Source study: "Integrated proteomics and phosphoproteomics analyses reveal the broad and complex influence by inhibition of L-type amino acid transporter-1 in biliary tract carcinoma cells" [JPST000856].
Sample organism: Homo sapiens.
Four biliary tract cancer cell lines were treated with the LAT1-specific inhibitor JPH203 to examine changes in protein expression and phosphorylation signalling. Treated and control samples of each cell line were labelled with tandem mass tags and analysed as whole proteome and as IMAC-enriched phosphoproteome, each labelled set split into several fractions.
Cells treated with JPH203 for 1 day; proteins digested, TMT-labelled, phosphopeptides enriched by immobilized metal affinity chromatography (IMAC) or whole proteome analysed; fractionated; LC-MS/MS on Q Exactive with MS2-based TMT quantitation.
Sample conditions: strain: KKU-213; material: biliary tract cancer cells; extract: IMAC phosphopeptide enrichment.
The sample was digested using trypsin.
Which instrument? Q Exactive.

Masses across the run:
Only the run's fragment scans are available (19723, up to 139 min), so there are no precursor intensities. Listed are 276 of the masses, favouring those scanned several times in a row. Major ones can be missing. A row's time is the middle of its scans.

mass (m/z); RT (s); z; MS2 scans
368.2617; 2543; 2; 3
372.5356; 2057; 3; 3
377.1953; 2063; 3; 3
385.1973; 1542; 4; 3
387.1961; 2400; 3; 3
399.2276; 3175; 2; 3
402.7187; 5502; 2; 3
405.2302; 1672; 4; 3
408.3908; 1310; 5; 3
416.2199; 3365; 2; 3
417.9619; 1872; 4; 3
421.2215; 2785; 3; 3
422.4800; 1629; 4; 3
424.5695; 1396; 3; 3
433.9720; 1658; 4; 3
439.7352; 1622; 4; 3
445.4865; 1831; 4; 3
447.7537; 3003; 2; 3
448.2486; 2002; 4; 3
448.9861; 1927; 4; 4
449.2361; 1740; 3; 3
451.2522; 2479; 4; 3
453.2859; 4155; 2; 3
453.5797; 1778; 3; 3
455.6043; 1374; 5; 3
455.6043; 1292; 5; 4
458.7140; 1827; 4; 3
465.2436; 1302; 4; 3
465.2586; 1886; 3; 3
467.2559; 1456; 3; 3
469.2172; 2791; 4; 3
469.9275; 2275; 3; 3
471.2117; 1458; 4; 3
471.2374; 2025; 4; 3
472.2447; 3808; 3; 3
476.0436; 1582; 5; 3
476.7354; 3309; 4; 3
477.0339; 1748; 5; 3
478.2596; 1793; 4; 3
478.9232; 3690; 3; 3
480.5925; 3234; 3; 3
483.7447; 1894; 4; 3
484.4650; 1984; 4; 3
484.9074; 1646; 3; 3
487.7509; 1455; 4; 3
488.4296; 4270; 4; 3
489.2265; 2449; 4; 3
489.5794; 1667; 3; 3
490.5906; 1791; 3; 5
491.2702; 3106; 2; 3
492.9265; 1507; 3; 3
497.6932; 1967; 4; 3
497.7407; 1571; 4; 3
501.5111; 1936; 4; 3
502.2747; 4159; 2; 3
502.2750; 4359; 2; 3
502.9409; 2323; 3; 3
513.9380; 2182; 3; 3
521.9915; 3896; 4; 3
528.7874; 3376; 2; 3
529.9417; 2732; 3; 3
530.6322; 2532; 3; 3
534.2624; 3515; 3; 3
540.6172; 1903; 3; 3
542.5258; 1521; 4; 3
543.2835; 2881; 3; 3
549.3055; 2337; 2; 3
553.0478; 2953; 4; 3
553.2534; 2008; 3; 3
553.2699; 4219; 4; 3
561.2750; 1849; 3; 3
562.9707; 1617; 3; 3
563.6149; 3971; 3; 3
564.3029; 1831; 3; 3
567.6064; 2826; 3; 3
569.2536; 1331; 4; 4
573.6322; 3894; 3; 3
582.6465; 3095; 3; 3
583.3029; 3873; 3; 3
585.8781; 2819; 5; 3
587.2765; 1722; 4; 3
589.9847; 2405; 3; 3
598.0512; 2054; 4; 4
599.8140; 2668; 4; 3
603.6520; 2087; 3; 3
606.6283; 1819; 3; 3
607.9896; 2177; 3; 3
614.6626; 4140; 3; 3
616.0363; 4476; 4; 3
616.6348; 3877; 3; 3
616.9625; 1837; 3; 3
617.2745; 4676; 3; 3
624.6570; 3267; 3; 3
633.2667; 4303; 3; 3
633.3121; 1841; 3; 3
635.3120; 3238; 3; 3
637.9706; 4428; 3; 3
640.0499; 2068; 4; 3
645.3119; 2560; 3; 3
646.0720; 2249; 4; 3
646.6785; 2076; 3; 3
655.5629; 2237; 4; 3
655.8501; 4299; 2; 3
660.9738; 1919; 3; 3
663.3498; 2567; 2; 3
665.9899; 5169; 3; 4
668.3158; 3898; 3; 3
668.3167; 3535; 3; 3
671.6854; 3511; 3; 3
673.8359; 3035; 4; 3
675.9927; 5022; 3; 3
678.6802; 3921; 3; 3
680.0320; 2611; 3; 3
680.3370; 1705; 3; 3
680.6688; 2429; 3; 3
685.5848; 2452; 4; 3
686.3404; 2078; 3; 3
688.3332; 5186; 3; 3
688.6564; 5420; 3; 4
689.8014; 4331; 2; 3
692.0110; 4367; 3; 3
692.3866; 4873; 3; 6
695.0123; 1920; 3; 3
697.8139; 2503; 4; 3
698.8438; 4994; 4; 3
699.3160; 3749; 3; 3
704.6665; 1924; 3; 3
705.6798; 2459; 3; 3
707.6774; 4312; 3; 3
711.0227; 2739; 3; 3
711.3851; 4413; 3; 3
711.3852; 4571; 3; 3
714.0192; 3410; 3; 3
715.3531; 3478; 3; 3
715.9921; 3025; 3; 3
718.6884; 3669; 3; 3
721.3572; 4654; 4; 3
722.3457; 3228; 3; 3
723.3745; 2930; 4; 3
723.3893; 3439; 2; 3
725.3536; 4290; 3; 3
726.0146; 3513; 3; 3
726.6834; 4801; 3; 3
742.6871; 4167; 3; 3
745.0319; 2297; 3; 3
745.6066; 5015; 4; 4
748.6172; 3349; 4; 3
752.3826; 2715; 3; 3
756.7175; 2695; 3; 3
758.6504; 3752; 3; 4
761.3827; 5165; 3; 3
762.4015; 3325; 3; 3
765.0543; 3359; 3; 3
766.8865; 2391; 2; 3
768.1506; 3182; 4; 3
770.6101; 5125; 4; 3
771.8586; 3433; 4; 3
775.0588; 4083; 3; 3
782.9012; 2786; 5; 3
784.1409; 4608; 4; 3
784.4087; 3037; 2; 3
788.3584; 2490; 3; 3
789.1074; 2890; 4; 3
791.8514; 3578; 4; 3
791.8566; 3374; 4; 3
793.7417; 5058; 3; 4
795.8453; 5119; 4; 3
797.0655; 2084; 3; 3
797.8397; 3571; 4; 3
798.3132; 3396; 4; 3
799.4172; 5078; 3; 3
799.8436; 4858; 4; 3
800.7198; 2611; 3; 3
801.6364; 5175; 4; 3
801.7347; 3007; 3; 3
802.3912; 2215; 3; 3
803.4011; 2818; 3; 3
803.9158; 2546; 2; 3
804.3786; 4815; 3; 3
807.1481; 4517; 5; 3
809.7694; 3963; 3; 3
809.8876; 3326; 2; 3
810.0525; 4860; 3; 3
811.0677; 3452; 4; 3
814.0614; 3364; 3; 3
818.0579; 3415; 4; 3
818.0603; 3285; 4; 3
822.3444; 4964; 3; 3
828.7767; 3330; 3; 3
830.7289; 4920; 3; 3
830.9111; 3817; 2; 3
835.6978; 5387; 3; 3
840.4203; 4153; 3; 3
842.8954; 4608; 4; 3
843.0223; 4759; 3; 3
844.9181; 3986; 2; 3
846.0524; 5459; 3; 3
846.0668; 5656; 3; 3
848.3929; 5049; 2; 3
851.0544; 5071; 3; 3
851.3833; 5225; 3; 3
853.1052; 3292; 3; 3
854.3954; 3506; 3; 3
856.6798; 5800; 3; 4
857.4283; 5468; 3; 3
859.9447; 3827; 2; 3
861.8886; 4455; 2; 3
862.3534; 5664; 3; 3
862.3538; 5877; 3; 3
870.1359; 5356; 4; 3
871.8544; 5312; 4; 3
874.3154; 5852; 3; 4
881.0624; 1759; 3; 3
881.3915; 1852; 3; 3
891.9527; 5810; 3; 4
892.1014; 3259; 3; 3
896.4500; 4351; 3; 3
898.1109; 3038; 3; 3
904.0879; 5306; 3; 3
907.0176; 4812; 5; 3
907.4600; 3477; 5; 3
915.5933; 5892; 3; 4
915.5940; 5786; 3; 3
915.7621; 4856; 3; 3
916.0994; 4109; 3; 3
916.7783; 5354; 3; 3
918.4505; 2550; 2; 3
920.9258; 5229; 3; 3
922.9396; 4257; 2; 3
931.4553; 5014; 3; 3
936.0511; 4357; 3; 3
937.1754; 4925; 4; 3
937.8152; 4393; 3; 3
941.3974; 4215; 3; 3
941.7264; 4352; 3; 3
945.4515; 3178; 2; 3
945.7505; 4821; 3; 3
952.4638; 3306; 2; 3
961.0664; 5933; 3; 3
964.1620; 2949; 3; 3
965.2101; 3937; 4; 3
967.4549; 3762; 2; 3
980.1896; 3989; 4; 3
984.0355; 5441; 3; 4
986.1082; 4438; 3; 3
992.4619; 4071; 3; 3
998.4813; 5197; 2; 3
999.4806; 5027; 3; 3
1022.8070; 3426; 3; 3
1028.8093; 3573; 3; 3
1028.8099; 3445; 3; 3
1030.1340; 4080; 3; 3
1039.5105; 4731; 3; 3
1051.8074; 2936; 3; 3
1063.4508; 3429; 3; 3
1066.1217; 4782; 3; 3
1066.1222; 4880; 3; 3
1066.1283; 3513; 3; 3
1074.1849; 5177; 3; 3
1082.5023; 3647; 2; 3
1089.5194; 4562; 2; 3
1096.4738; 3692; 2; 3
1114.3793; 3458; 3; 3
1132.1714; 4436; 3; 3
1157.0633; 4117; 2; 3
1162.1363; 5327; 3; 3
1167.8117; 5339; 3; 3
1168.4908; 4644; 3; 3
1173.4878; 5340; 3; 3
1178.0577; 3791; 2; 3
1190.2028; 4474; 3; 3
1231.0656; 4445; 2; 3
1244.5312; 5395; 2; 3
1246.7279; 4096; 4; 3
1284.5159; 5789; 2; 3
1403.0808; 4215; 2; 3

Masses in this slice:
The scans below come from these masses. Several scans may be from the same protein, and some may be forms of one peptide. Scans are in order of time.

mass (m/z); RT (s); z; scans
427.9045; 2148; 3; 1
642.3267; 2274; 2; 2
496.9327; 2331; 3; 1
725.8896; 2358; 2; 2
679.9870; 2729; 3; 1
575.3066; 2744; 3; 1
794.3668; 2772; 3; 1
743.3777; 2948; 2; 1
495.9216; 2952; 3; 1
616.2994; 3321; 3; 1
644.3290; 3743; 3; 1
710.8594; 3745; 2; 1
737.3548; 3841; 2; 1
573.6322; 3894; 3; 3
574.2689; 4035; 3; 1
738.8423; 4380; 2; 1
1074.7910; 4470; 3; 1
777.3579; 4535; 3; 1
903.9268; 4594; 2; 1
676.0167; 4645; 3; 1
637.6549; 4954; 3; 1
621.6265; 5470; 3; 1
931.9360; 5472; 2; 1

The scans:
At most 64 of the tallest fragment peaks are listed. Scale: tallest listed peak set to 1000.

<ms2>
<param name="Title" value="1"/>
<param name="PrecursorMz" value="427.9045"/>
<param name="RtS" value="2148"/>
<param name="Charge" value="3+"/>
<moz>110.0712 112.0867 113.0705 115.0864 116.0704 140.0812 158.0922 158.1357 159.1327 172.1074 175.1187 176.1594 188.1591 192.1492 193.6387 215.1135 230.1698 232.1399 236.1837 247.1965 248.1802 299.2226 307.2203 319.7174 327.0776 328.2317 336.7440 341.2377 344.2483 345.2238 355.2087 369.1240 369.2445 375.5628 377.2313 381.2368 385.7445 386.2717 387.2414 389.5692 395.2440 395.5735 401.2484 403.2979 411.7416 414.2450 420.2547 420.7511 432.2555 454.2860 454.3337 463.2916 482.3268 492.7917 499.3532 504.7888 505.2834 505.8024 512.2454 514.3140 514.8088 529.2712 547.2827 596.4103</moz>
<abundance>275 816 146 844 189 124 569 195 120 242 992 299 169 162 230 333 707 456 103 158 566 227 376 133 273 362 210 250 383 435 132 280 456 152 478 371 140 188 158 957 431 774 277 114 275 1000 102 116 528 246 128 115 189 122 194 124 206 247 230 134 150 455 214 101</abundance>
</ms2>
Identified fragments: 175.1187 y1 +R | 232.1399 y2 +G | 345.2238 y3 +L | 386.2717 b1 +[TMT6plex]-R | 193.6387 b1++ | 499.3532 b2 +L | 328.2317 b3++ +R | 385.7445 b4++ +D | 158.0922 y1-NH3 | 215.1135 y2-NH3 | 414.2450 y4-H3PO4 | 529.2712 y5-H3PO4 | 482.3268 b2-NH3 | 319.7174 b3-NH3++ | 377.2313 b4-NH3++ | 420.2547 b5-H3PO4++ | 395.2440 precursor-H3PO4+++ | 112.0867 imm R-NH3 | 230.1698 intact tag
Putative peptide: [TMT6plex]-RLRDS[Phospho]LGR 99%
Source protein: Complex I assembly factor ACAD9, mitochondrial (ACAD9, Q9H845)

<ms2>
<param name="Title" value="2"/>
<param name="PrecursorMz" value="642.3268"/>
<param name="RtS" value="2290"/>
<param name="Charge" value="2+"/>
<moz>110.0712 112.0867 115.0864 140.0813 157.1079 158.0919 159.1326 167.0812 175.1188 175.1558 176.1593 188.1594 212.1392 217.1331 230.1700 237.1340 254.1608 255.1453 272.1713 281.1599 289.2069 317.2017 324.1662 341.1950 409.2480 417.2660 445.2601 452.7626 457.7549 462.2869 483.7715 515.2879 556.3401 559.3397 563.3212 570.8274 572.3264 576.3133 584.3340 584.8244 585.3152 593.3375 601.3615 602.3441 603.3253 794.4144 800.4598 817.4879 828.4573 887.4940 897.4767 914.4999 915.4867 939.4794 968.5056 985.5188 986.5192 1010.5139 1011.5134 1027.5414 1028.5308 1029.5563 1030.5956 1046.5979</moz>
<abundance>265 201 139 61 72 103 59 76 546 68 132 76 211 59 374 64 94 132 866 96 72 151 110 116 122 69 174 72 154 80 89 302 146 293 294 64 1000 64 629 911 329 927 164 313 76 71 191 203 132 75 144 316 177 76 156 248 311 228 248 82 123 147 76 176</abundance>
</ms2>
Identified fragments: 175.1188 y1 +R | 272.1713 y2 +P | 317.2017 b1 +[TMT6plex]-S | 445.2601 b2 +Q | 601.3615 b3 +R | 157.1079 y1-H2O | 158.0919 y1-NH3 | 254.1608 y2-H2O | 255.1453 y2-NH3 | 341.1950 y3-H3PO4 | 585.3152 y5-H3PO4 | 584.3340 b3-NH3 | 828.4573 b5-NH3 | 914.4999 b6-H3PO4 | 457.7549 b6-H3PO4++ | 289.2069 a1 | 417.2660 a2 | 593.3375 precursor-H3PO4++ | 112.0867 imm R-NH3 | 230.1700 intact tag
Putative peptide: [TMT6plex]-SQRPFS[Phospho]PR 99%
Source protein: Leucine zipper protein 1 (LUZP1, Q86V48)

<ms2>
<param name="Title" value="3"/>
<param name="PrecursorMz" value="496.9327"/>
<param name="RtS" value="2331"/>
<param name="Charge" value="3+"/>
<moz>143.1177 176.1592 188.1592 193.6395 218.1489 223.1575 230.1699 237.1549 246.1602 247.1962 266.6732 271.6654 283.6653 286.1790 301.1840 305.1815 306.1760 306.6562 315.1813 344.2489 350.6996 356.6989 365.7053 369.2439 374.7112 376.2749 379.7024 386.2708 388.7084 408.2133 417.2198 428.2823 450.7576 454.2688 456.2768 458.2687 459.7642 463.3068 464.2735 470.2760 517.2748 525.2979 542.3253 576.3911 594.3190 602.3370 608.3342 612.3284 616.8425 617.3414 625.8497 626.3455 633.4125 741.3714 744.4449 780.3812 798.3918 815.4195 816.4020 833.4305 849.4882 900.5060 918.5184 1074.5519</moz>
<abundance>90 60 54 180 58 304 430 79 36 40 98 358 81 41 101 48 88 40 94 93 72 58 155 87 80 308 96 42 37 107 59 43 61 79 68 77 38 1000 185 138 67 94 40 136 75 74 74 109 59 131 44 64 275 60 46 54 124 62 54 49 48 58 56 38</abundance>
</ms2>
Identified fragments: 376.2749 y1 +K[TMT6plex] | 463.3068 y2 +S | 576.3911 y3 +L | 633.4125 y4 +G | 849.4882 y6 +SE | 386.2708 b1 +[TMT6plex]-R | 193.6395 b1++ | 237.1549 b2++ +S | 744.4449 y5-H2O | 456.2768 b2-NH3 | 542.3253 b3-H3PO4 | 271.6654 b3-H3PO4++ | 315.1813 b4-H3PO4++ | 379.7024 b5-H3PO4++ | 815.4195 b6-H3PO4 | 408.2133 b6-H3PO4++ | 464.2735 precursor-H3PO4+++ | 230.1699 intact tag
Putative peptide: [TMT6plex]-RSS[Phospho]SEGLSK[TMT6plex] 98%
Source protein: Leucine zipper protein 1 (LUZP1, Q86V48)

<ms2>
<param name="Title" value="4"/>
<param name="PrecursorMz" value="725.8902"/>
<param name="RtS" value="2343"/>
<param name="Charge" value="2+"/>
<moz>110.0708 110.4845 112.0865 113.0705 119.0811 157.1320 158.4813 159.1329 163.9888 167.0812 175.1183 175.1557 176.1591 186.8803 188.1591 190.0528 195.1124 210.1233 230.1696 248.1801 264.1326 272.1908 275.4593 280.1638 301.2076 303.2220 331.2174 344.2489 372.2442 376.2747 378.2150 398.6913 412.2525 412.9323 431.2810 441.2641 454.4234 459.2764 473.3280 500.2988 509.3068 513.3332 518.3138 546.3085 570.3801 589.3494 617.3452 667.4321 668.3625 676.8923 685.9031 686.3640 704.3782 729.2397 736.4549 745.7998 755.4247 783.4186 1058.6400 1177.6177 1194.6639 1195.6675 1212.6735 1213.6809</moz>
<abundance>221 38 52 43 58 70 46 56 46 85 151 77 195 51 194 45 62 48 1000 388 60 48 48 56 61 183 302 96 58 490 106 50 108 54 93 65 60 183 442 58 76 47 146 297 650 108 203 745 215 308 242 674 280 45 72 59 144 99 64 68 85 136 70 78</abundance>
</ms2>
Identified fragments: 376.2747 y1 +K[TMT6plex] | 473.3280 y2 +P | 570.3801 y3 +P | 667.4321 y4 +P | 331.2174 b1 +[TMT6plex]-T | 459.2764 b2 +Q | 546.3085 b3 +S | 617.3452 b4 +A | 736.4549 y5-H3PO4 | 441.2641 b2-H2O | 686.3640 b5-H3PO4 | 783.4186 b6-H3PO4 | 303.2220 a1 | 431.2810 a2 | 518.3138 a3 | 589.3494 a4 | 195.1124 internal-PP | 230.1696 intact tag
Putative peptide: [TMT6plex]-TQSAS[Phospho]PPPK[TMT6plex] 99%
Source protein: LINE-1 retrotransposable element ORF1 protein (L1RE1, Q9UN81)

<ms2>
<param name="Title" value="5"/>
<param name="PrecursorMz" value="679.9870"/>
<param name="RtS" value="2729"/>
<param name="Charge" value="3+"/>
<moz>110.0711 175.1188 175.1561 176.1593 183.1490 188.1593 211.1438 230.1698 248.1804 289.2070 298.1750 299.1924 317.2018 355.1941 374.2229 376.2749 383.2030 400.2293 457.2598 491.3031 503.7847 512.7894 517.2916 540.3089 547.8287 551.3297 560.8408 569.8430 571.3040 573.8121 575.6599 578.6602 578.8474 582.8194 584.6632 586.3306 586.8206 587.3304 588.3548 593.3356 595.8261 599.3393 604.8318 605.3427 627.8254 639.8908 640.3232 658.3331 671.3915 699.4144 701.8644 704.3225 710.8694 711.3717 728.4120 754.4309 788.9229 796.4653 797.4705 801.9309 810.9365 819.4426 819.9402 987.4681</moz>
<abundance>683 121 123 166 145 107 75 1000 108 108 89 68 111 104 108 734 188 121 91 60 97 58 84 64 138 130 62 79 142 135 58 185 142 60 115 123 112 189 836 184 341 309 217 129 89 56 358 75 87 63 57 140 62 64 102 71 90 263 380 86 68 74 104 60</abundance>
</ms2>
Identified fragments: 376.2749 y1 +K[TMT6plex] | 491.3031 y2 +D | 588.3548 y3 +P | 317.2018 b1 +[TMT6plex]-S | 374.2229 b2 +G | 671.3915 y4-H3PO4 | 569.8430 y8-H3PO4++ | 457.2598 b3-CH4SO | 571.3040 b4-CH4SO | 704.3225 b5-H3PO4 | 289.2070 a1 | 230.1698 intact tag
Putative peptide: [TMT6plex]-SGM[Oxidation]NS[Phospho]PLRTT[Phospho]PDK[TMT6plex] 90%; else [TMT6plex]-SGM[Oxidation]NS[Phospho]PLRT[Phospho]TPDK[TMT6plex] 10%
The peaks do not settle the modification site.
Source protein: Zinc finger protein 148 (ZNF148, Q9UQR1)

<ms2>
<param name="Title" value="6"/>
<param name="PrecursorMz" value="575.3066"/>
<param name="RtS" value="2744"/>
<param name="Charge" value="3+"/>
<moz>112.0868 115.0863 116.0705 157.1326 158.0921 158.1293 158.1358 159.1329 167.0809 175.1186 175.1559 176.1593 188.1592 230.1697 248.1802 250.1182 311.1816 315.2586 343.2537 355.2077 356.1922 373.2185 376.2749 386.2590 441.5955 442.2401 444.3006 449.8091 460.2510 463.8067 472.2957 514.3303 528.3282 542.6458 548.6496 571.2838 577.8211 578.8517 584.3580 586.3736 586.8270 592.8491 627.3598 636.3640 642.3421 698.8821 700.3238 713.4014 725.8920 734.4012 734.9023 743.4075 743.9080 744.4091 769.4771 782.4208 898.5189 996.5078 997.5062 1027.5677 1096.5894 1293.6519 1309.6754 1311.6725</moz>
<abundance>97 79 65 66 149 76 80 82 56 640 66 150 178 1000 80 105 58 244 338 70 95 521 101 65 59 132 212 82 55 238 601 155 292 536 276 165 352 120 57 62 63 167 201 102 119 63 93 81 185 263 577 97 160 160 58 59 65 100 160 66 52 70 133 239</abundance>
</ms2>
Identified fragments: 175.1186 y1 +R | 373.2185 y3 +PT | 343.2537 b1 +[TMT6plex]-L | 472.2957 b2 +E | 463.8067 b4++ +PK[TMT6plex] | 528.3282 b5++ +E | 592.8491 b6++ +E | 158.0921 y1-NH3 | 355.2077 y3-H2O | 356.1922 y3-NH3 | 442.2401 y4-H3PO4 | 571.2838 y5-H3PO4 | 700.3238 y6-H3PO4 | 577.8211 y8-H3PO4++ | 642.3421 y9-H3PO4++ | 627.3598 b7-H3PO4++ | 315.2586 a1 | 444.3006 a2 | 542.6458 precursor-H3PO4+++ | 584.3580 internal-EPK[TMT6plex] | 713.4014 internal-EPK[TMT6plex]E | 112.0868 imm R-NH3 | 230.1697 intact tag
Putative peptide: [TMT6plex]-LEPK[TMT6plex]EES[Phospho]PTR 99%
Source protein: NAD-dependent protein deacylase sirtuin-6 (SIRT6, Q8N6T7)

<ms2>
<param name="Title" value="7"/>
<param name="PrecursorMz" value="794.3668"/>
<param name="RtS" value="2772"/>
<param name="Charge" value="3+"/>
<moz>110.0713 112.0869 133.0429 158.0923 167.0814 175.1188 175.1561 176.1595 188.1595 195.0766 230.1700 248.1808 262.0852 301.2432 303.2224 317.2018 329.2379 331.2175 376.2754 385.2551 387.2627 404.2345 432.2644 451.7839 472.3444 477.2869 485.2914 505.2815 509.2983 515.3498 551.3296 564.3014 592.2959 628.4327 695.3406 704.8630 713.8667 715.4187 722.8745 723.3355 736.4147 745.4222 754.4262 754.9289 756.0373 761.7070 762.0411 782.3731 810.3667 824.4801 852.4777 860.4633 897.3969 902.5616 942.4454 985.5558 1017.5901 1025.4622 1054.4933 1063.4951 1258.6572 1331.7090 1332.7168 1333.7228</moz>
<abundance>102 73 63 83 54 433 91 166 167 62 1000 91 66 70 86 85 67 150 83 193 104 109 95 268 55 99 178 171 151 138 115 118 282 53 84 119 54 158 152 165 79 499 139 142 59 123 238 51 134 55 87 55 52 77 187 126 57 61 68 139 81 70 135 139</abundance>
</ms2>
Identified fragments: 175.1188 y1 +R | 387.2627 y4++ +QIK[TMT6plex] | 902.5616 y5 +E | 451.7839 y5++ | 1017.5901 y6 +D | 509.2983 y6++ | 331.2175 b1 +[TMT6plex]-T | 432.2644 b2 +T | 592.2959 b3 +C[Carbamidomethyl] | 723.3355 b4 +M | 810.3667 b5 +S | 897.3969 b6 +S | 1025.4622 b7 +Q | 158.0923 y1-NH3 | 515.3498 y2-NH3 | 628.4327 y3-NH3 | 1258.6572 y9-H3PO4 | 303.2224 a1 | 564.3014 a3 | 695.3406 a4 | 782.3731 a5 | 761.7070 precursor-H3PO4+++ | 112.0869 imm R-NH3 | 133.0429 imm C(cam) | 230.1700 intact tag | 762.0411 precursor-H3PO4+++ M+1
Putative peptide: [TMT6plex]-TTC[Carbamidomethyl]MSSQGS[Phospho]DDEQIK[TMT6plex]R 99%
Source protein: Septin-10 (SEPTIN10, Q9P0V9)

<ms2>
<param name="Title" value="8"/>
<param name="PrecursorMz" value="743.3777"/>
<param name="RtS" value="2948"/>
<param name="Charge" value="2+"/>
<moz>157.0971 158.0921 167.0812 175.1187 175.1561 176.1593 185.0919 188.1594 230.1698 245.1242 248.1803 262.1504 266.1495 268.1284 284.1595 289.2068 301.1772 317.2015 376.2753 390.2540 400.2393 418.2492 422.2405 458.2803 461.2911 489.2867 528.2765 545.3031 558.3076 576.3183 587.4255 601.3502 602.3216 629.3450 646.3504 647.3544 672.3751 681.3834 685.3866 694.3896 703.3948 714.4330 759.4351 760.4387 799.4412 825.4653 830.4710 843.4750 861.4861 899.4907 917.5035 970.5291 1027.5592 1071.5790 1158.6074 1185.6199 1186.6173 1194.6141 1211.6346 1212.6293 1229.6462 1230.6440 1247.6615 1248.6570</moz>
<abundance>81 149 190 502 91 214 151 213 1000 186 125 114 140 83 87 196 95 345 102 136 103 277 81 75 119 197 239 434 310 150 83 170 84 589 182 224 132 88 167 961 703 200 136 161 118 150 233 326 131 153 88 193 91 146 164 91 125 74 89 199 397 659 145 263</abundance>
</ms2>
Identified fragments: 175.1187 y1 +R | 262.1504 y2 +S | 545.3031 y5 +PSV | 317.2015 b1 +[TMT6plex]-S | 418.2492 b2 +T | 489.2867 b3 +A | 576.3183 b4 +S | 647.3544 b5 +A | 760.4387 b6 +I | 158.0921 y1-NH3 | 245.1242 y2-NH3 | 528.2765 y5-NH3 | 899.4907 y9-H3PO4 | 970.5291 y10-H3PO4 | 1071.5790 y11-H3PO4 | 400.2393 b2-H2O | 558.3076 b4-H2O | 629.3450 b5-H2O | 843.4750 b7-H3PO4 | 1027.5592 b9-H3PO4 | 289.2068 a1 | 390.2540 a2 | 461.2911 a3 | 694.3896 precursor-H3PO4++ | 157.0971 internal-PS-CO | 167.0812 internal-PS-H2O | 185.0919 internal-PS | 266.1495 internal-PSV-H2O | 284.1595 internal-PSV | 230.1698 intact tag
Putative peptide: [TMT6plex]-STASAIT[Phospho]PSVSR 65%; else [TMT6plex]-STAS[Phospho]AITPSVSR 35%
The peaks do not settle the modification site.
Source protein: Keratin, type II cytoskeletal 5 (KRT5, P13647) (or a close relative), a common contaminant

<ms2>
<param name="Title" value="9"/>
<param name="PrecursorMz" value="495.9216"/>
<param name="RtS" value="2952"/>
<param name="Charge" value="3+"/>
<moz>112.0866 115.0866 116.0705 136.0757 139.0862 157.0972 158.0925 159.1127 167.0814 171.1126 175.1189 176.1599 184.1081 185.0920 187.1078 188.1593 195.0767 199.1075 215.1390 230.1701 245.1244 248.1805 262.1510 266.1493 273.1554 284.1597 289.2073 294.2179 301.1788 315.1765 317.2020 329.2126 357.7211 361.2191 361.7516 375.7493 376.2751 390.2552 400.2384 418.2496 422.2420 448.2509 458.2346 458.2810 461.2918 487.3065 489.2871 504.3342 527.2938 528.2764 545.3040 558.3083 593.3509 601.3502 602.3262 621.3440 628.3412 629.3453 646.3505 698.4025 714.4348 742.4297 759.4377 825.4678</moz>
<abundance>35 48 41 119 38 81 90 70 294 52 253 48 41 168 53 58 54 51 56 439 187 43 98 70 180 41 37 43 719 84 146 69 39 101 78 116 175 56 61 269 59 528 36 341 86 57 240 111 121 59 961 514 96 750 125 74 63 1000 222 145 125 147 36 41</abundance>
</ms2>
Identified fragments: 175.1189 y1 +R | 262.1510 y2 +S | 361.2191 y3 +V | 448.2509 y4 +S | 545.3040 y5 +P | 273.1554 y5++ | 646.3505 y6 +T | 759.4377 y7 +I | 317.2020 b1 +[TMT6plex]-S | 418.2496 b2 +T | 489.2871 b3 +A | 158.0925 y1-NH3 | 245.1244 y2-NH3 | 527.2938 y5-H2O | 528.2764 y5-NH3 | 628.3412 y6-H2O | 400.2384 b2-H2O | 558.3083 b4-H3PO4 | 629.3453 b5-H3PO4 | 742.4297 b6-H3PO4 | 289.2073 a1 | 390.2552 a2 | 461.2918 a3 | 157.0972 internal-PS-CO | 159.1127 internal-SV-CO | 167.0814 internal-PS-H2O | 171.1126 internal-TP-CO | 185.0920 internal-PS | 187.1078 internal-SV | 199.1075 internal-TP | 215.1390 internal-IT | 266.1493 internal-PSV-H2O | 284.1597 internal-PSV | 112.0866 imm R-NH3 | 230.1701 intact tag
Putative peptide: [TMT6plex]-STAS[Phospho]AITPSVSR 99%
Source protein: Keratin, type II cytoskeletal 5 (KRT5, P13647) (or a close relative), a common contaminant

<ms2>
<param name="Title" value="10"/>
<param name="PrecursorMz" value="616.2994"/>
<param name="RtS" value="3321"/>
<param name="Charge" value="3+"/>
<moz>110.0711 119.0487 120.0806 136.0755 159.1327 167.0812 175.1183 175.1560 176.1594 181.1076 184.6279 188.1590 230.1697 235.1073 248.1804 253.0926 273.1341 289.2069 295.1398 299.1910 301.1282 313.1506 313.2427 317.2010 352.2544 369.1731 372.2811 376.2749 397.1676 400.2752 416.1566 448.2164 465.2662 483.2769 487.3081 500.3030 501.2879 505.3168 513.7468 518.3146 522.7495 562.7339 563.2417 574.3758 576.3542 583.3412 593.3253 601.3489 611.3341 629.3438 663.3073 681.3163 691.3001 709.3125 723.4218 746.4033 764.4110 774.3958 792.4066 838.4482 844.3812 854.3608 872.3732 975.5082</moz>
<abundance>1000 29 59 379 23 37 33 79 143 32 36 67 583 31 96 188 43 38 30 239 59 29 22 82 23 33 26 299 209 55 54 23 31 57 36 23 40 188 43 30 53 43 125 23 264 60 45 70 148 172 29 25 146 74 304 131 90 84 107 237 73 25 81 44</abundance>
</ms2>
Identified fragments: 376.2749 y1 +K[TMT6plex] | 505.3168 y2 +E | 576.3542 y3 +A | 723.4218 y4 +F | 838.4482 y5 +D | 975.5082 y6 +H | 397.1676 b1 +[TMT6plex]-S[Phospho] | 709.3125 b4 +PSQ | 872.3732 b5 +Y | 562.7339 b7++ +HD | 487.3081 y2-H2O | 483.2769 b3-H3PO4 | 563.2417 b3-H2O | 611.3341 b4-H3PO4 | 691.3001 b4-H2O | 774.3958 b5-H3PO4 | 854.3608 b5-H2O | 513.7468 b7-H3PO4++ | 369.1731 a1 | 681.3163 a4 | 844.3812 a5 | 253.0926 internal-HD | 273.1341 internal-YH-CO | 295.1398 internal-PSQ-H2O | 301.1282 internal-YH | 313.1506 internal-PSQ | 416.1566 internal-YHD | 110.0711 imm H | 120.0806 imm F | 136.0755 imm Y | 230.1697 intact tag
Putative peptide: [TMT6plex]-S[Phospho]PSQYHDFAEK[TMT6plex] 99%
Source protein: Transcription factor 20 (TCF20, Q9UGU0)

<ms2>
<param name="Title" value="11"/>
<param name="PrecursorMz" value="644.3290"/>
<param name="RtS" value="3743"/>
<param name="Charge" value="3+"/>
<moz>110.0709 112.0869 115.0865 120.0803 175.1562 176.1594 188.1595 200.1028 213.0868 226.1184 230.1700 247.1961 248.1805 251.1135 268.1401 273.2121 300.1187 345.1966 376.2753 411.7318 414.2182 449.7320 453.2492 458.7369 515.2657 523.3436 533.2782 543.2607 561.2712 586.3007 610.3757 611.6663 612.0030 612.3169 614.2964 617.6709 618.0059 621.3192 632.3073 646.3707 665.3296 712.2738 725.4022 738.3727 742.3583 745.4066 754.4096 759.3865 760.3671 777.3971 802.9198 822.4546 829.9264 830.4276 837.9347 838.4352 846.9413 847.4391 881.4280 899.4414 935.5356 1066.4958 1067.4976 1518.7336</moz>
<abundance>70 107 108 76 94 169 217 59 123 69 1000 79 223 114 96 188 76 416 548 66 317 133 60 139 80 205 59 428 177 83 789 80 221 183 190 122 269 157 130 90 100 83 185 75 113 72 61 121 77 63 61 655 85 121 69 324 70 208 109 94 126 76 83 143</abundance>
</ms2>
Identified fragments: 376.2753 y1 +K[TMT6plex] | 523.3436 y2 +F | 610.3757 y3 +S | 725.4022 y4 +D | 822.4546 y5 +P | 411.7318 y5++ | 935.5356 y6 +L | 345.1966 b1 +[TMT6plex]-D | 712.2738 b4 +S[Phospho]EA | 414.2182 b2-H3PO4 | 543.2607 b3-H3PO4 | 614.2964 b4-H3PO4 | 742.3583 b5-H3PO4 | 449.7320 b6-H3PO4++ | 612.3169 b9-H3PO4++ | 611.6663 precursor-H3PO4+++ | 200.1028 internal-AQ | 213.0868 internal-PD | 300.1187 internal-PDS | 112.0869 imm R-NH3 | 120.0803 imm F | 230.1700 intact tag
Putative peptide: [TMT6plex]-DS[Phospho]EAQRLPDSFK[TMT6plex] 99%
Source protein: Stomatin (STOM, P27105)

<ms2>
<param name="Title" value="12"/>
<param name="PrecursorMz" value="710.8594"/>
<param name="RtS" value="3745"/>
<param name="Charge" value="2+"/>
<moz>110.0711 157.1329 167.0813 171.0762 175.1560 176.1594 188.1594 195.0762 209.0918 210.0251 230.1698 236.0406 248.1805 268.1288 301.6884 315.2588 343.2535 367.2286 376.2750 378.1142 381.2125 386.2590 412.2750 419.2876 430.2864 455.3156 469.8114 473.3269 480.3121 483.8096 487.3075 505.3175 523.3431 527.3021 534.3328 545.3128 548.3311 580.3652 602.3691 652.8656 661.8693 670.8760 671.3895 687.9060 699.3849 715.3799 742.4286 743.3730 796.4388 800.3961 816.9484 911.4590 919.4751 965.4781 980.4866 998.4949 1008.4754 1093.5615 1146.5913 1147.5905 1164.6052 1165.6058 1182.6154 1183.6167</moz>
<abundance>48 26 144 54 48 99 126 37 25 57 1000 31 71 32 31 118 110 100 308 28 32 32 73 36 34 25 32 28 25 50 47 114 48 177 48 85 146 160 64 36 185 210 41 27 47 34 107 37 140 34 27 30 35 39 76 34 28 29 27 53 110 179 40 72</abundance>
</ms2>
Identified fragments: 376.2750 y1 +K[TMT6plex] | 523.3431 y2 +F | 580.3652 y3 +G | 796.4388 y5 +SE | 911.4590 y6 +D | 343.2535 b1 +[TMT6plex]-I | 980.4866 y7-H3PO4 | 412.2750 b2-H3PO4 | 527.3021 b3-H3PO4 | 743.3730 b5-H3PO4 | 800.3961 b6-H3PO4 | 315.2588 a1 | 661.8693 precursor-H3PO4++ | 230.1698 intact tag
Putative peptide: [TMT6plex]-IS[Phospho]DSEGFK[TMT6plex] 90%; else [TMT6plex]-ISDS[Phospho]EGFK[TMT6plex] 10%
The peaks do not settle the modification site.
Source protein: Splicing factor, proline- and glutamine-rich (SFPQ, P23246)

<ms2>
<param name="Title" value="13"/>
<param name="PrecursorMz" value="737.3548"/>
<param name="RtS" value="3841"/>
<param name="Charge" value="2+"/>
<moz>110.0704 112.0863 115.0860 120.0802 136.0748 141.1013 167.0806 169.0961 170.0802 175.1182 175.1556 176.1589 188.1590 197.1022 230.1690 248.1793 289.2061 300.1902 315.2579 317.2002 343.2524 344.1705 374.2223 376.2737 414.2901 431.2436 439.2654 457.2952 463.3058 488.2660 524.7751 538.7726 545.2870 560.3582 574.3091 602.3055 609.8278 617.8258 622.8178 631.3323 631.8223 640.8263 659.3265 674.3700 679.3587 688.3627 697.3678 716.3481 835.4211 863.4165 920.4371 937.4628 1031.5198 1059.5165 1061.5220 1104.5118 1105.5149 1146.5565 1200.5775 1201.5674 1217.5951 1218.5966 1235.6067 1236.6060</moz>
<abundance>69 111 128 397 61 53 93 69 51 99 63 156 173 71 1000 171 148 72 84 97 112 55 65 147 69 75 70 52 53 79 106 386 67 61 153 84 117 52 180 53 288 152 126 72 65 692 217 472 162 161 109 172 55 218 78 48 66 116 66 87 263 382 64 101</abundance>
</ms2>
Identified fragments: 317.2002 b1 +[TMT6plex]-S | 374.2223 b2 +G | 431.2436 b3 +G | 488.2660 b4 +G | 545.2870 b5 +G | 602.3055 b6 +G | 659.3265 b7 +G | 716.3481 b8 +G | 863.4165 b9 +F | 920.4371 b10 +G | 538.7726 b11++ +R | 300.1902 y3-H3PO4 | 1059.5165 b11-NH3 | 622.8178 b13-H3PO4++ | 289.2061 a1 | 574.3091 a6 | 631.3323 a7 | 835.4211 a9 | 688.3627 precursor-H3PO4++ | 112.0863 imm R-NH3 | 120.0802 imm F | 230.1690 intact tag
Putative peptide: [TMT6plex]-SGGGGGGGFGRVS[Phospho]L 99%
Source protein: Keratin, type II cytoskeletal 5 (KRT5, P13647) (or a close relative), a common contaminant

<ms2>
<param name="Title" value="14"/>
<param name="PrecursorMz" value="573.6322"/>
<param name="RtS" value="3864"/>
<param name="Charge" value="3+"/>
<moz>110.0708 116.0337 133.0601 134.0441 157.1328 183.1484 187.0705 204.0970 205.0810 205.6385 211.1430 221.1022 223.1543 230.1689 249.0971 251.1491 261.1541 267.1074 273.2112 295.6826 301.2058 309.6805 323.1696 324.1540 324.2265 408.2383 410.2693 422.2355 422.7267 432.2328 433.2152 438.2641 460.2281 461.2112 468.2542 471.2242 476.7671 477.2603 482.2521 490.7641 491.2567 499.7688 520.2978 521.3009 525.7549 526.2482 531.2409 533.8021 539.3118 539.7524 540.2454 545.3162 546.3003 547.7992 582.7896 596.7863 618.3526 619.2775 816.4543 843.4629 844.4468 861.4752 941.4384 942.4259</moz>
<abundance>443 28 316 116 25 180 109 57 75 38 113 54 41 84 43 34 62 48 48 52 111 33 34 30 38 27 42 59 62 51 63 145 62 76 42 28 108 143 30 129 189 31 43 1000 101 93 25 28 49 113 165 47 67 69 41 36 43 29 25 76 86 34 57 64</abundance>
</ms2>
Identified fragments: -
Putative peptide: no reliable match

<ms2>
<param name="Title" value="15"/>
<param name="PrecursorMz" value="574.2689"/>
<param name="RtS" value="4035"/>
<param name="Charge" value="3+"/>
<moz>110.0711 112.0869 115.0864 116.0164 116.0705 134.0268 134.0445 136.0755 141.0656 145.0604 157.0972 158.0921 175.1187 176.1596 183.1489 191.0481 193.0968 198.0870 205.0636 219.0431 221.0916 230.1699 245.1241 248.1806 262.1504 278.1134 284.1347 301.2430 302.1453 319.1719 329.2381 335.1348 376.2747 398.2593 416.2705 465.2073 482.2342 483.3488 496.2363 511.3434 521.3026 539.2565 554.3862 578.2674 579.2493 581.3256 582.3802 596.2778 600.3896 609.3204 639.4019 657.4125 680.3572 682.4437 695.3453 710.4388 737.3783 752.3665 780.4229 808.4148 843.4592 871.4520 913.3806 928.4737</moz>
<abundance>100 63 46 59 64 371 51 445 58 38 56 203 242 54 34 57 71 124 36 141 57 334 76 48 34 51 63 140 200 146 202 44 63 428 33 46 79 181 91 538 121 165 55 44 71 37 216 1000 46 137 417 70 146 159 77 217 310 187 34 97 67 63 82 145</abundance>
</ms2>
Identified fragments: 175.1187 y1 +R | 262.1504 y2 +S | 319.1719 y3 +G | 482.2342 y4 +Y | 539.2565 y5 +G | 596.2778 y6 +G | 695.3453 y7 +V | 752.3665 y8 +G | 329.2381 b1 +[TMT6plex]-V | 496.2363 b2 +S[Phospho] | 609.3204 b3 +L | 680.3572 b4 +A | 737.3783 b5 +G | 808.4148 b6 +A | 158.0921 y1-NH3 | 245.1241 y2-NH3 | 302.1453 y3-NH3 | 465.2073 y4-NH3 | 578.2674 y6-H2O | 579.2493 y6-NH3 | 398.2593 b2-H3PO4 | 511.3434 b3-H3PO4 | 582.3802 b4-H3PO4 | 639.4019 b5-H3PO4 | 710.4388 b6-H3PO4 | 301.2430 a1 | 581.3256 a3 | 780.4229 a6 | 145.0604 internal-GS | 157.0972 internal-GV | 193.0968 internal-GY-CO | 221.0916 internal-GY | 278.1134 internal-GGY | 335.1348 internal-GGYG | 112.0869 imm R-NH3 | 136.0755 imm Y | 230.1699 intact tag
Putative peptide: [TMT6plex]-VS[Phospho]LAGAC[Carbamidomethyl]GVGGYGSR via the M+1 peak 99%
Source protein: Keratin, type II cytoskeletal 5 (KRT5, P13647) (or a close relative), a common contaminant

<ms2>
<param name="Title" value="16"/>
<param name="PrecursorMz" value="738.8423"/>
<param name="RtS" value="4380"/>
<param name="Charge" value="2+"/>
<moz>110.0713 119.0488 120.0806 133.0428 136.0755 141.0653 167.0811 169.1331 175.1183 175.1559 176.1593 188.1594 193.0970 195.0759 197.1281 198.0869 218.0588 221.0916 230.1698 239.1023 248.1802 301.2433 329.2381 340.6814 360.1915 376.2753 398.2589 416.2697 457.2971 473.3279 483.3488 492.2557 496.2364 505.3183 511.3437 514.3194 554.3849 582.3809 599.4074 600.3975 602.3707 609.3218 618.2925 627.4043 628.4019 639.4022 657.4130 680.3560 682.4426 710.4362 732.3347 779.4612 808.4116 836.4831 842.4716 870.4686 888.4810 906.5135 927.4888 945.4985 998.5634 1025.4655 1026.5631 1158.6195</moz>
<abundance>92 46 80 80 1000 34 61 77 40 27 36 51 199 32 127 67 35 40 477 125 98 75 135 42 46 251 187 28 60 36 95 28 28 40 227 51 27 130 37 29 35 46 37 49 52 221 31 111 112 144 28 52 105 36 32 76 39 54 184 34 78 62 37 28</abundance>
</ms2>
Identified fragments: 239.1023 y2 +YG | 329.2381 b1 +[TMT6plex]-V | 496.2364 b2 +S[Phospho] | 609.3218 b3 +L | 680.3560 b4 +A | 808.4116 b6 +GA | 1025.4655 b8 +C[Carbamidomethyl]G | 221.0916 y2-H2O | 398.2589 b2-H3PO4 | 511.3437 b3-H3PO4 | 582.3809 b4-H3PO4 | 639.4022 b5-H3PO4 | 710.4362 b6-H3PO4 | 870.4686 b7-H3PO4 | 927.4888 b8-H3PO4 | 1026.5631 b9-H3PO4 | 301.2433 a1 | 218.0588 internal-C[Carbamidomethyl]G | 133.0428 imm C(cam) | 136.0755 imm Y | 230.1698 intact tag
Putative peptide: [TMT6plex]-VS[Phospho]LAGAC[Carbamidomethyl]GVGGYG 99%
Source protein: Keratin, type II cytoskeletal 5 (KRT5, P13647) (or a close relative), a common contaminant

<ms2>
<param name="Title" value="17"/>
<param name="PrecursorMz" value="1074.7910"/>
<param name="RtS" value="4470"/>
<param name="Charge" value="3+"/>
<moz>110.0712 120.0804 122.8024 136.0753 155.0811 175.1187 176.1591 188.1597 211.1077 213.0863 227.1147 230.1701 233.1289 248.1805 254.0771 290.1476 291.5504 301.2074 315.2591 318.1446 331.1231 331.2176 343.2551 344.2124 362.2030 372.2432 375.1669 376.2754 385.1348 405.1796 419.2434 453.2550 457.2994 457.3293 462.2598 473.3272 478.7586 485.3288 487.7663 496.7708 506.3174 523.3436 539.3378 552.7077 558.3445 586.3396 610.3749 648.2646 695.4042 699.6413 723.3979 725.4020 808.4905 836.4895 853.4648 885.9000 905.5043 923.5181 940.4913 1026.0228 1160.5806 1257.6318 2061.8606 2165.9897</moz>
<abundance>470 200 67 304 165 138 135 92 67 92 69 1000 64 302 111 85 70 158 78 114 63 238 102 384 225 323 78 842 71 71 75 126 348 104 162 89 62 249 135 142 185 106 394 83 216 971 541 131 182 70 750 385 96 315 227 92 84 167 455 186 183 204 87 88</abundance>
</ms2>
Identified fragments: 376.2754 y1 +K[TMT6plex] | 539.3378 y2 +Y | 610.3749 y3 +A | 725.4020 y4 +D | 853.4648 y5 +Q | 940.4913 y6 +S | 1160.5806 y8 +GY | 1257.6318 y9 +P | 344.2124 b1 +[TMT6plex]-N | 457.2994 b2 +L | 586.3396 b3 +E | 723.3979 b4 +H | 362.2030 b4++ | 836.4895 b5 +L | 923.5181 b6 +S | 462.2598 b6++ | 905.5043 b6-H2O | 453.2550 b6-H2O++ | 496.7708 b7-H3PO4++ | 558.3445 a3 | 695.4042 a4 | 808.4905 a5 | 155.0811 internal-PG | 213.0863 internal-DP | 318.1446 internal-PGY | 331.1231 internal-SQD | 385.1348 internal-DDPG | 405.1796 internal-PGYS | 648.2646 internal-PGYSQD | 110.0712 imm H | 120.0804 imm F | 136.0753 imm Y | 230.1701 intact tag
Putative peptide: [TMT6plex]-NLEHLSS[Phospho]FSS[Phospho]DEDDPGYSQDAYK[TMT6plex] 45%; else [TMT6plex]-NLEHLSS[Phospho]FS[Phospho]SDEDDPGYSQDAYK[TMT6plex] 40%; else [TMT6plex]-NLEHLS[Phospho]SFSS[Phospho]DEDDPGYSQDAYK[TMT6plex] 5%; else [TMT6plex]-NLEHLS[Phospho]SFS[Phospho]SDEDDPGYSQDAYK[TMT6plex] 5%
The peaks do not settle the modification site.
Source protein: Glutamine and serine-rich protein 1 (QSER1, Q2KHR3)

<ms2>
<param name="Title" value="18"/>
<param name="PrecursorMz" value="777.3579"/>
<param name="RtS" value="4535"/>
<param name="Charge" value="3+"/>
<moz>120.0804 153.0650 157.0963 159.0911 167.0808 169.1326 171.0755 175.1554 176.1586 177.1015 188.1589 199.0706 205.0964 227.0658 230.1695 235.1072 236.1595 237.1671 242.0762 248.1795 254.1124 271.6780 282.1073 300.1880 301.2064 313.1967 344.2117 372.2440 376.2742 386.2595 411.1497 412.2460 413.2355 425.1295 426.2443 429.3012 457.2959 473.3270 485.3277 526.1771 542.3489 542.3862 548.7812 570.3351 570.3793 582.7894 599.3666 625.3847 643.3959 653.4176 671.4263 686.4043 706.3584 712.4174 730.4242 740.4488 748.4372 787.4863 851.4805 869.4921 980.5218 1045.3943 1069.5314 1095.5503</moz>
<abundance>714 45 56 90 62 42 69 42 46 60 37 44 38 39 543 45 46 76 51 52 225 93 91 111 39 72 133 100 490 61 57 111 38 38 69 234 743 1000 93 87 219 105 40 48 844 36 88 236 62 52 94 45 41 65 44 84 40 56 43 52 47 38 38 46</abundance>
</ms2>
Identified fragments: 376.2742 y1 +K[TMT6plex] | 473.3270 y2 +P | 237.1671 y2++ | 344.2117 b2 +[TMT6plex]-GG | 457.2959 b3 +L | 570.3793 b4 +L | 671.4263 b5 +T | 542.3489 y3-H3PO4 | 271.6780 y3-H3PO4++ | 643.3959 y4-H3PO4 | 730.4242 y5-H3PO4 | 653.4176 b5-H2O | 740.4488 b6-H3PO4 | 869.4921 b7-H3PO4 | 429.3012 a3 | 542.3862 a4 | 177.1015 internal-GF-CO | 205.0964 internal-GF | 235.1072 internal-FS | 120.0804 imm F | 230.1695 intact tag
Putative peptide: [TMT6plex]-GGLLTS[Phospho]EEDSGFSTS[Phospho]PK[TMT6plex] 80%; else [TMT6plex]-GGLLTSEEDS[Phospho]GFSTS[Phospho]PK[TMT6plex] 10%
The peaks do not settle the modification site.
Source protein: Zinc finger protein 148 (ZNF148, Q9UQR1)

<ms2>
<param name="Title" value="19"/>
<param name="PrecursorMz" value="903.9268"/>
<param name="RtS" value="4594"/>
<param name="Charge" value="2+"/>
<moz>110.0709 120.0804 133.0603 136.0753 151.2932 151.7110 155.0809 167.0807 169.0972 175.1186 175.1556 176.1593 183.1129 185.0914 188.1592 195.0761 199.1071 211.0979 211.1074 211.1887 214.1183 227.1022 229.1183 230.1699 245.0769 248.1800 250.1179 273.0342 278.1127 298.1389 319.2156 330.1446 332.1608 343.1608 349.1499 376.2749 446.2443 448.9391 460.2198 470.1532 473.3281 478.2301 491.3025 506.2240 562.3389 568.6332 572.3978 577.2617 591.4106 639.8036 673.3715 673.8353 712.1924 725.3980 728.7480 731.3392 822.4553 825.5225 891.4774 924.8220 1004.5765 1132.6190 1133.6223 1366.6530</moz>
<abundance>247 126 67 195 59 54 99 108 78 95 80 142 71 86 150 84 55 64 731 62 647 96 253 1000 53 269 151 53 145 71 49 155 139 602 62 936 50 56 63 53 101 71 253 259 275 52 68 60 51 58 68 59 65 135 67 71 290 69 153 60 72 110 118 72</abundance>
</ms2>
Identified fragments: 376.2749 y1 +K[TMT6plex] | 491.3025 y2 +D | 562.3389 y3 +A | 725.3980 y4 +Y | 822.4553 y5 +P | 229.1183 b2 +[Acetyl]-SV | 343.1608 b3 +N | 506.2240 b4 +Y | 577.2617 b5 +A | 891.4774 y6-H3PO4 | 1132.6190 y9-H3PO4 | 211.1074 b2-H2O | 478.2301 a4 | 214.1183 internal-VN | 250.1179 internal-NY-CO | 278.1127 internal-NY | 332.1608 internal-PYA | 349.1499 internal-NYA | 136.0753 imm Y | 230.1699 intact tag | 1133.6223 y9-H3PO4 M+1
Putative peptide: [Acetyl]-SVNYAAGLS[Phospho]PYADK[TMT6plex] 99%
Source protein: NAD-dependent protein deacylase sirtuin-6 (SIRT6, Q8N6T7)

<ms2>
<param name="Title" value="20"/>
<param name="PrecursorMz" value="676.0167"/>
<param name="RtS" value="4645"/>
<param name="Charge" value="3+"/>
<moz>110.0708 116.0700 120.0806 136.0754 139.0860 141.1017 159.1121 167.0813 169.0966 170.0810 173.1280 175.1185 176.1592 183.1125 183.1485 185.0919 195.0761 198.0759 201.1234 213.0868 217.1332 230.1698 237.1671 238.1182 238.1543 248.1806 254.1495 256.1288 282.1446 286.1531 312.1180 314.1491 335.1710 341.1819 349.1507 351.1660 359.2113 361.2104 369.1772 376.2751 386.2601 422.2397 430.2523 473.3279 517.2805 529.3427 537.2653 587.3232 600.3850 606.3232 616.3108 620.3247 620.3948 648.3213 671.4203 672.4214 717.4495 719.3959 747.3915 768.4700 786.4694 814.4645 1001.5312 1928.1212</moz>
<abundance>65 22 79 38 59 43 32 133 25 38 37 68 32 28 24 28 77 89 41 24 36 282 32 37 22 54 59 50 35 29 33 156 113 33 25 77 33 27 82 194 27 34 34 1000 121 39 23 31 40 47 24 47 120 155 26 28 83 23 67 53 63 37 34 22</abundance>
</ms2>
Identified fragments: 175.1185 y1 +R | 529.3427 y4 +LQL | 600.3850 y5 +A | 671.4203 y6 +A | 768.4700 y7 +P | 359.2113 b1 +[TMT6plex]-E | 430.2523 b2 +A | 517.2805 b3 +S | 648.3213 b4 +M | 747.3915 b5 +V | 620.3247 a4 | 719.3959 a5 | 230.1698 intact tag | 672.4214 y6 M+1
Putative peptide: [TMT6plex]-EASMVITES[Phospho]PAALQLR via the M+1 peak 80%; else [TMT6plex]-EASMVIT[Phospho]ESPAALQLR via the M+1 peak 10%
The peaks do not settle the modification site.
Source protein: Stomatin (STOM, P27105)

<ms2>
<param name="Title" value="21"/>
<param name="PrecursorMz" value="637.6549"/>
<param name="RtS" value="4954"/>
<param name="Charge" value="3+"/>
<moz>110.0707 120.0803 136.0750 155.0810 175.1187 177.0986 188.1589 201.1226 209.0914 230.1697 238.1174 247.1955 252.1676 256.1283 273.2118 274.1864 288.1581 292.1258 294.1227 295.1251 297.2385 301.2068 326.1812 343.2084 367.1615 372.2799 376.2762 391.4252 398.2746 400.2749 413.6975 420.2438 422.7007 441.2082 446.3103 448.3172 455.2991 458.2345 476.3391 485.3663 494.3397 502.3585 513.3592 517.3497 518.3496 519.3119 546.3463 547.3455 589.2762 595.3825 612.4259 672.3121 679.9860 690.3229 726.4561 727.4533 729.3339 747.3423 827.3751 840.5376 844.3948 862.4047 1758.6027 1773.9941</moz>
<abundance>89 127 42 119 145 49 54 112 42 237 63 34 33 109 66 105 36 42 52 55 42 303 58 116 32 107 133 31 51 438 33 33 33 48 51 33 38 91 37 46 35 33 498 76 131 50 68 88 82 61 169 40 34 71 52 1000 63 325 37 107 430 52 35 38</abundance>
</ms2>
Identified fragments: 175.1187 y1 +R | 274.1864 y2 +V | 301.2068 b1 +[TMT6plex]-A | 400.2749 b2 +V | 513.3592 b3 +L | 612.4259 b4 +V | 727.4533 b5 +D | 840.5376 b6 +L | 343.2084 y3-H3PO4 | 458.2345 y4-H3PO4 | 589.2762 y5-H3PO4 | 690.3229 y6-H3PO4 | 747.3423 y7-H3PO4 | 844.3948 y8-H3PO4 | 422.7007 y8-H3PO4++ | 273.2118 a1 | 372.2799 a2 | 485.3663 a3 | 155.0810 internal-PG | 238.1174 internal-PGT-H2O | 256.1283 internal-PGT | 230.1697 intact tag
Putative peptide: [TMT6plex]-AVLVDLEPGTMDS[Phospho]VR 99%
Source protein: Tubulin beta-4B chain (TUBB4B, P68371) (or a close relative)

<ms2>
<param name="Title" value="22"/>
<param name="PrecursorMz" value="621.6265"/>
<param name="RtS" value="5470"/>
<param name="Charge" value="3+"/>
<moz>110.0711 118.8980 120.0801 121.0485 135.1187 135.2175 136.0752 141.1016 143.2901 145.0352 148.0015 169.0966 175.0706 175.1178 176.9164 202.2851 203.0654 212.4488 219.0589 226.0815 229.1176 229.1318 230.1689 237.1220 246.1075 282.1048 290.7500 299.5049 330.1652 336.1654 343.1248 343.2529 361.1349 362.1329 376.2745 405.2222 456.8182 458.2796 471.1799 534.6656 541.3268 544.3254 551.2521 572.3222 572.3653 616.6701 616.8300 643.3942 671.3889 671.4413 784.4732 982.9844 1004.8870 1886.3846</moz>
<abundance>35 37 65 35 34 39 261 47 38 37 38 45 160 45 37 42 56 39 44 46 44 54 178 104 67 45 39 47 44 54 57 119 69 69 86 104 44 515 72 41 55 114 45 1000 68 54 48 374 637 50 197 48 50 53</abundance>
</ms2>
Identified fragments: 343.2529 b1 +[TMT6plex]-L | 458.2796 b2 +D | 572.3222 b3 +N | 671.3889 b4 +V | 784.4732 b5 +L | 175.0706 y2-H3PO4 | 246.1075 y3-H3PO4 | 361.1349 y4-H3PO4 | 544.3254 a3 | 643.3942 a4 | 229.1176 internal-LD | 330.1652 internal-LDT | 136.0752 imm Y | 230.1689 intact tag
Putative peptide: [TMT6plex]-LDNVLLDTYQDAS[Phospho]S 45%; else [TMT6plex]-LDNVLLDTYQDASS[Phospho] 40%; else [TMT6plex]-LDNVLLDT[Phospho]YQDASS 10%
The peaks do not settle the modification site.
Source protein: O-phosphoseryl-tRNA(Sec) selenium transferase (SEPSECS, Q9HD40)

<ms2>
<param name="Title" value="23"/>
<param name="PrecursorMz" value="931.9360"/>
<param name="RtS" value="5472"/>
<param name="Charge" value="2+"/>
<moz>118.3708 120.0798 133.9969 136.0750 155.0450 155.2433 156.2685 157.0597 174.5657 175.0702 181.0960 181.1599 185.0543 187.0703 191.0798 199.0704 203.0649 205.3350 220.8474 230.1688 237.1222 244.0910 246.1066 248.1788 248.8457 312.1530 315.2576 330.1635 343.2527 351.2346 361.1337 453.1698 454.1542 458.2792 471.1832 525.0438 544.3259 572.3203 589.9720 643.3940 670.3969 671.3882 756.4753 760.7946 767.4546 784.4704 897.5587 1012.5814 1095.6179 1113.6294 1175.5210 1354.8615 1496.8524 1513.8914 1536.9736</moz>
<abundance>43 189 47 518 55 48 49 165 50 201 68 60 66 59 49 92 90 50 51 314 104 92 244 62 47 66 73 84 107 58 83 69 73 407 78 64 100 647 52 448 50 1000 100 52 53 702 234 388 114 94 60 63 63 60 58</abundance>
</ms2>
Identified fragments: 343.2527 b1 +[TMT6plex]-L | 458.2792 b2 +D | 572.3203 b3 +N | 671.3882 b4 +V | 784.4704 b5 +L | 897.5587 b6 +L | 1012.5814 b7 +D | 1113.6294 b8 +T | 175.0702 y2-H3PO4 | 246.1066 y3-H3PO4 | 361.1337 y4-H3PO4 | 1095.6179 b8-H2O | 315.2576 a1 | 544.3259 a3 | 643.3940 a4 | 756.4753 a5 | 187.0703 internal-DA | 244.0910 internal-QD | 312.1530 internal-LDT-H2O | 330.1635 internal-LDT | 136.0750 imm Y | 230.1688 intact tag
Putative peptide: [TMT6plex]-LDNVLLDTYQDAS[Phospho]S 75%; else [TMT6plex]-LDNVLLDTYQDASS[Phospho] 20%
The peaks do not settle the modification site.
Source protein: O-phosphoseryl-tRNA(Sec) selenium transferase (SEPSECS, Q9HD40)

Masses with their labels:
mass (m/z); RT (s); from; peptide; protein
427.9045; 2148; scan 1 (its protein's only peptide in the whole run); [TMT6plex]-RLRDS[Phospho]LGR; ACAD9 (rests on one peptide)
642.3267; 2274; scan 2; [TMT6plex]-SQRPFS[Phospho]PR; LUZP1
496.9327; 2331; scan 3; [TMT6plex]-RSS[Phospho]SEGLSK[TMT6plex]; LUZP1
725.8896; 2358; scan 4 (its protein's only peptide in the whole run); [TMT6plex]-TQSAS[Phospho]PPPK[TMT6plex]; L1RE1 (rests on one peptide)
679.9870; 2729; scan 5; [TMT6plex]-SGM[Oxidation]NS[Phospho]PLRTT[Phospho]PDK[TMT6plex] (site uncertain); ZNF148
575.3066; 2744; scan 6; [TMT6plex]-LEPK[TMT6plex]EES[Phospho]PTR; SIRT6
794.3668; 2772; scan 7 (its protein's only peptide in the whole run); [TMT6plex]-TTC[Carbamidomethyl]MSSQGS[Phospho]DDEQIK[TMT6plex]R; SEPTIN10 (rests on one peptide)
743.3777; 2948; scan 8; [TMT6plex]-STASAIT[Phospho]PSVSR (site uncertain); KRT5 (or a close relative), a contaminant
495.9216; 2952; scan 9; [TMT6plex]-STAS[Phospho]AITPSVSR; KRT5 (or a close relative), a contaminant
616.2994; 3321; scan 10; [TMT6plex]-S[Phospho]PSQYHDFAEK[TMT6plex]; TCF20
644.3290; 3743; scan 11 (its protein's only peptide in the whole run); [TMT6plex]-DS[Phospho]EAQRLPDSFK[TMT6plex]; STOM (rests on one peptide)
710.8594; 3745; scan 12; [TMT6plex]-IS[Phospho]DSEGFK[TMT6plex] (site uncertain); SFPQ
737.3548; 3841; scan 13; [TMT6plex]-SGGGGGGGFGRVS[Phospho]L; KRT5 (or a close relative), a contaminant
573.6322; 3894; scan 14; unlabelled; -
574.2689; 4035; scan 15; [TMT6plex]-VS[Phospho]LAGAC[Carbamidomethyl]GVGGYGSR via the M+1 peak; KRT5 (or a close relative), a contaminant
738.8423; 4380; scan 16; [TMT6plex]-VS[Phospho]LAGAC[Carbamidomethyl]GVGGYG; KRT5 (or a close relative), a contaminant
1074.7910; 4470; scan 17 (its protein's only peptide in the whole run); [TMT6plex]-NLEHLSS[Phospho]FSS[Phospho]DEDDPGYSQDAYK[TMT6plex] (site uncertain); QSER1 (rests on one peptide)
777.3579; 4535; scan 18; [TMT6plex]-GGLLTS[Phospho]EEDSGFSTS[Phospho]PK[TMT6plex] (site uncertain); ZNF148
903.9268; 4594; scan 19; [Acetyl]-SVNYAAGLS[Phospho]PYADK[TMT6plex]; SIRT6
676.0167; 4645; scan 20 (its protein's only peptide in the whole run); [TMT6plex]-EASMVITES[Phospho]PAALQLR via the M+1 peak (site uncertain); STOM (rests on one peptide)
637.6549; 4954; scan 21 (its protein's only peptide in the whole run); [TMT6plex]-AVLVDLEPGTMDS[Phospho]VR; TUBB4B (or a close relative) (rests on one peptide)
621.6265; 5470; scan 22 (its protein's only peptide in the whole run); [TMT6plex]-LDNVLLDTYQDAS[Phospho]S (site uncertain); SEPSECS (rests on one peptide)
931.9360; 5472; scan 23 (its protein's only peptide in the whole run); [TMT6plex]-LDNVLLDTYQDAS[Phospho]S (site uncertain); SEPSECS (rests on one peptide)

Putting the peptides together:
- Scans 2 and 3: 2 peptides of Leucine zipper protein 1 (LUZP1, Q86V48). These scans cover residues 572-580 and 740-747 of its 1076 residues.
- Scans 5 and 18: 2 peptides of Zinc finger protein 148 (ZNF148, Q9UQR1). These scans cover residues 292-308 and 661-673 of its 794 residues.
- Scans 6 and 19: 2 peptides of NAD-dependent protein deacylase sirtuin-6 (SIRT6, Q8N6T7). These scans cover residues 2-15 and 297-306 of its 355 residues.
- Scans 8, 9, 13, 15 and 16: 4 peptides of Keratin, type II cytoskeletal 5 (KRT5, P13647), a common contaminant. These scans cover residues 18-29 and 38-63 of its 590 residues.
- Scans 11 and 20: 2 peptides of Stomatin (STOM, P27105). These scans cover residues 9-20 and 236-251 of its 288 residues.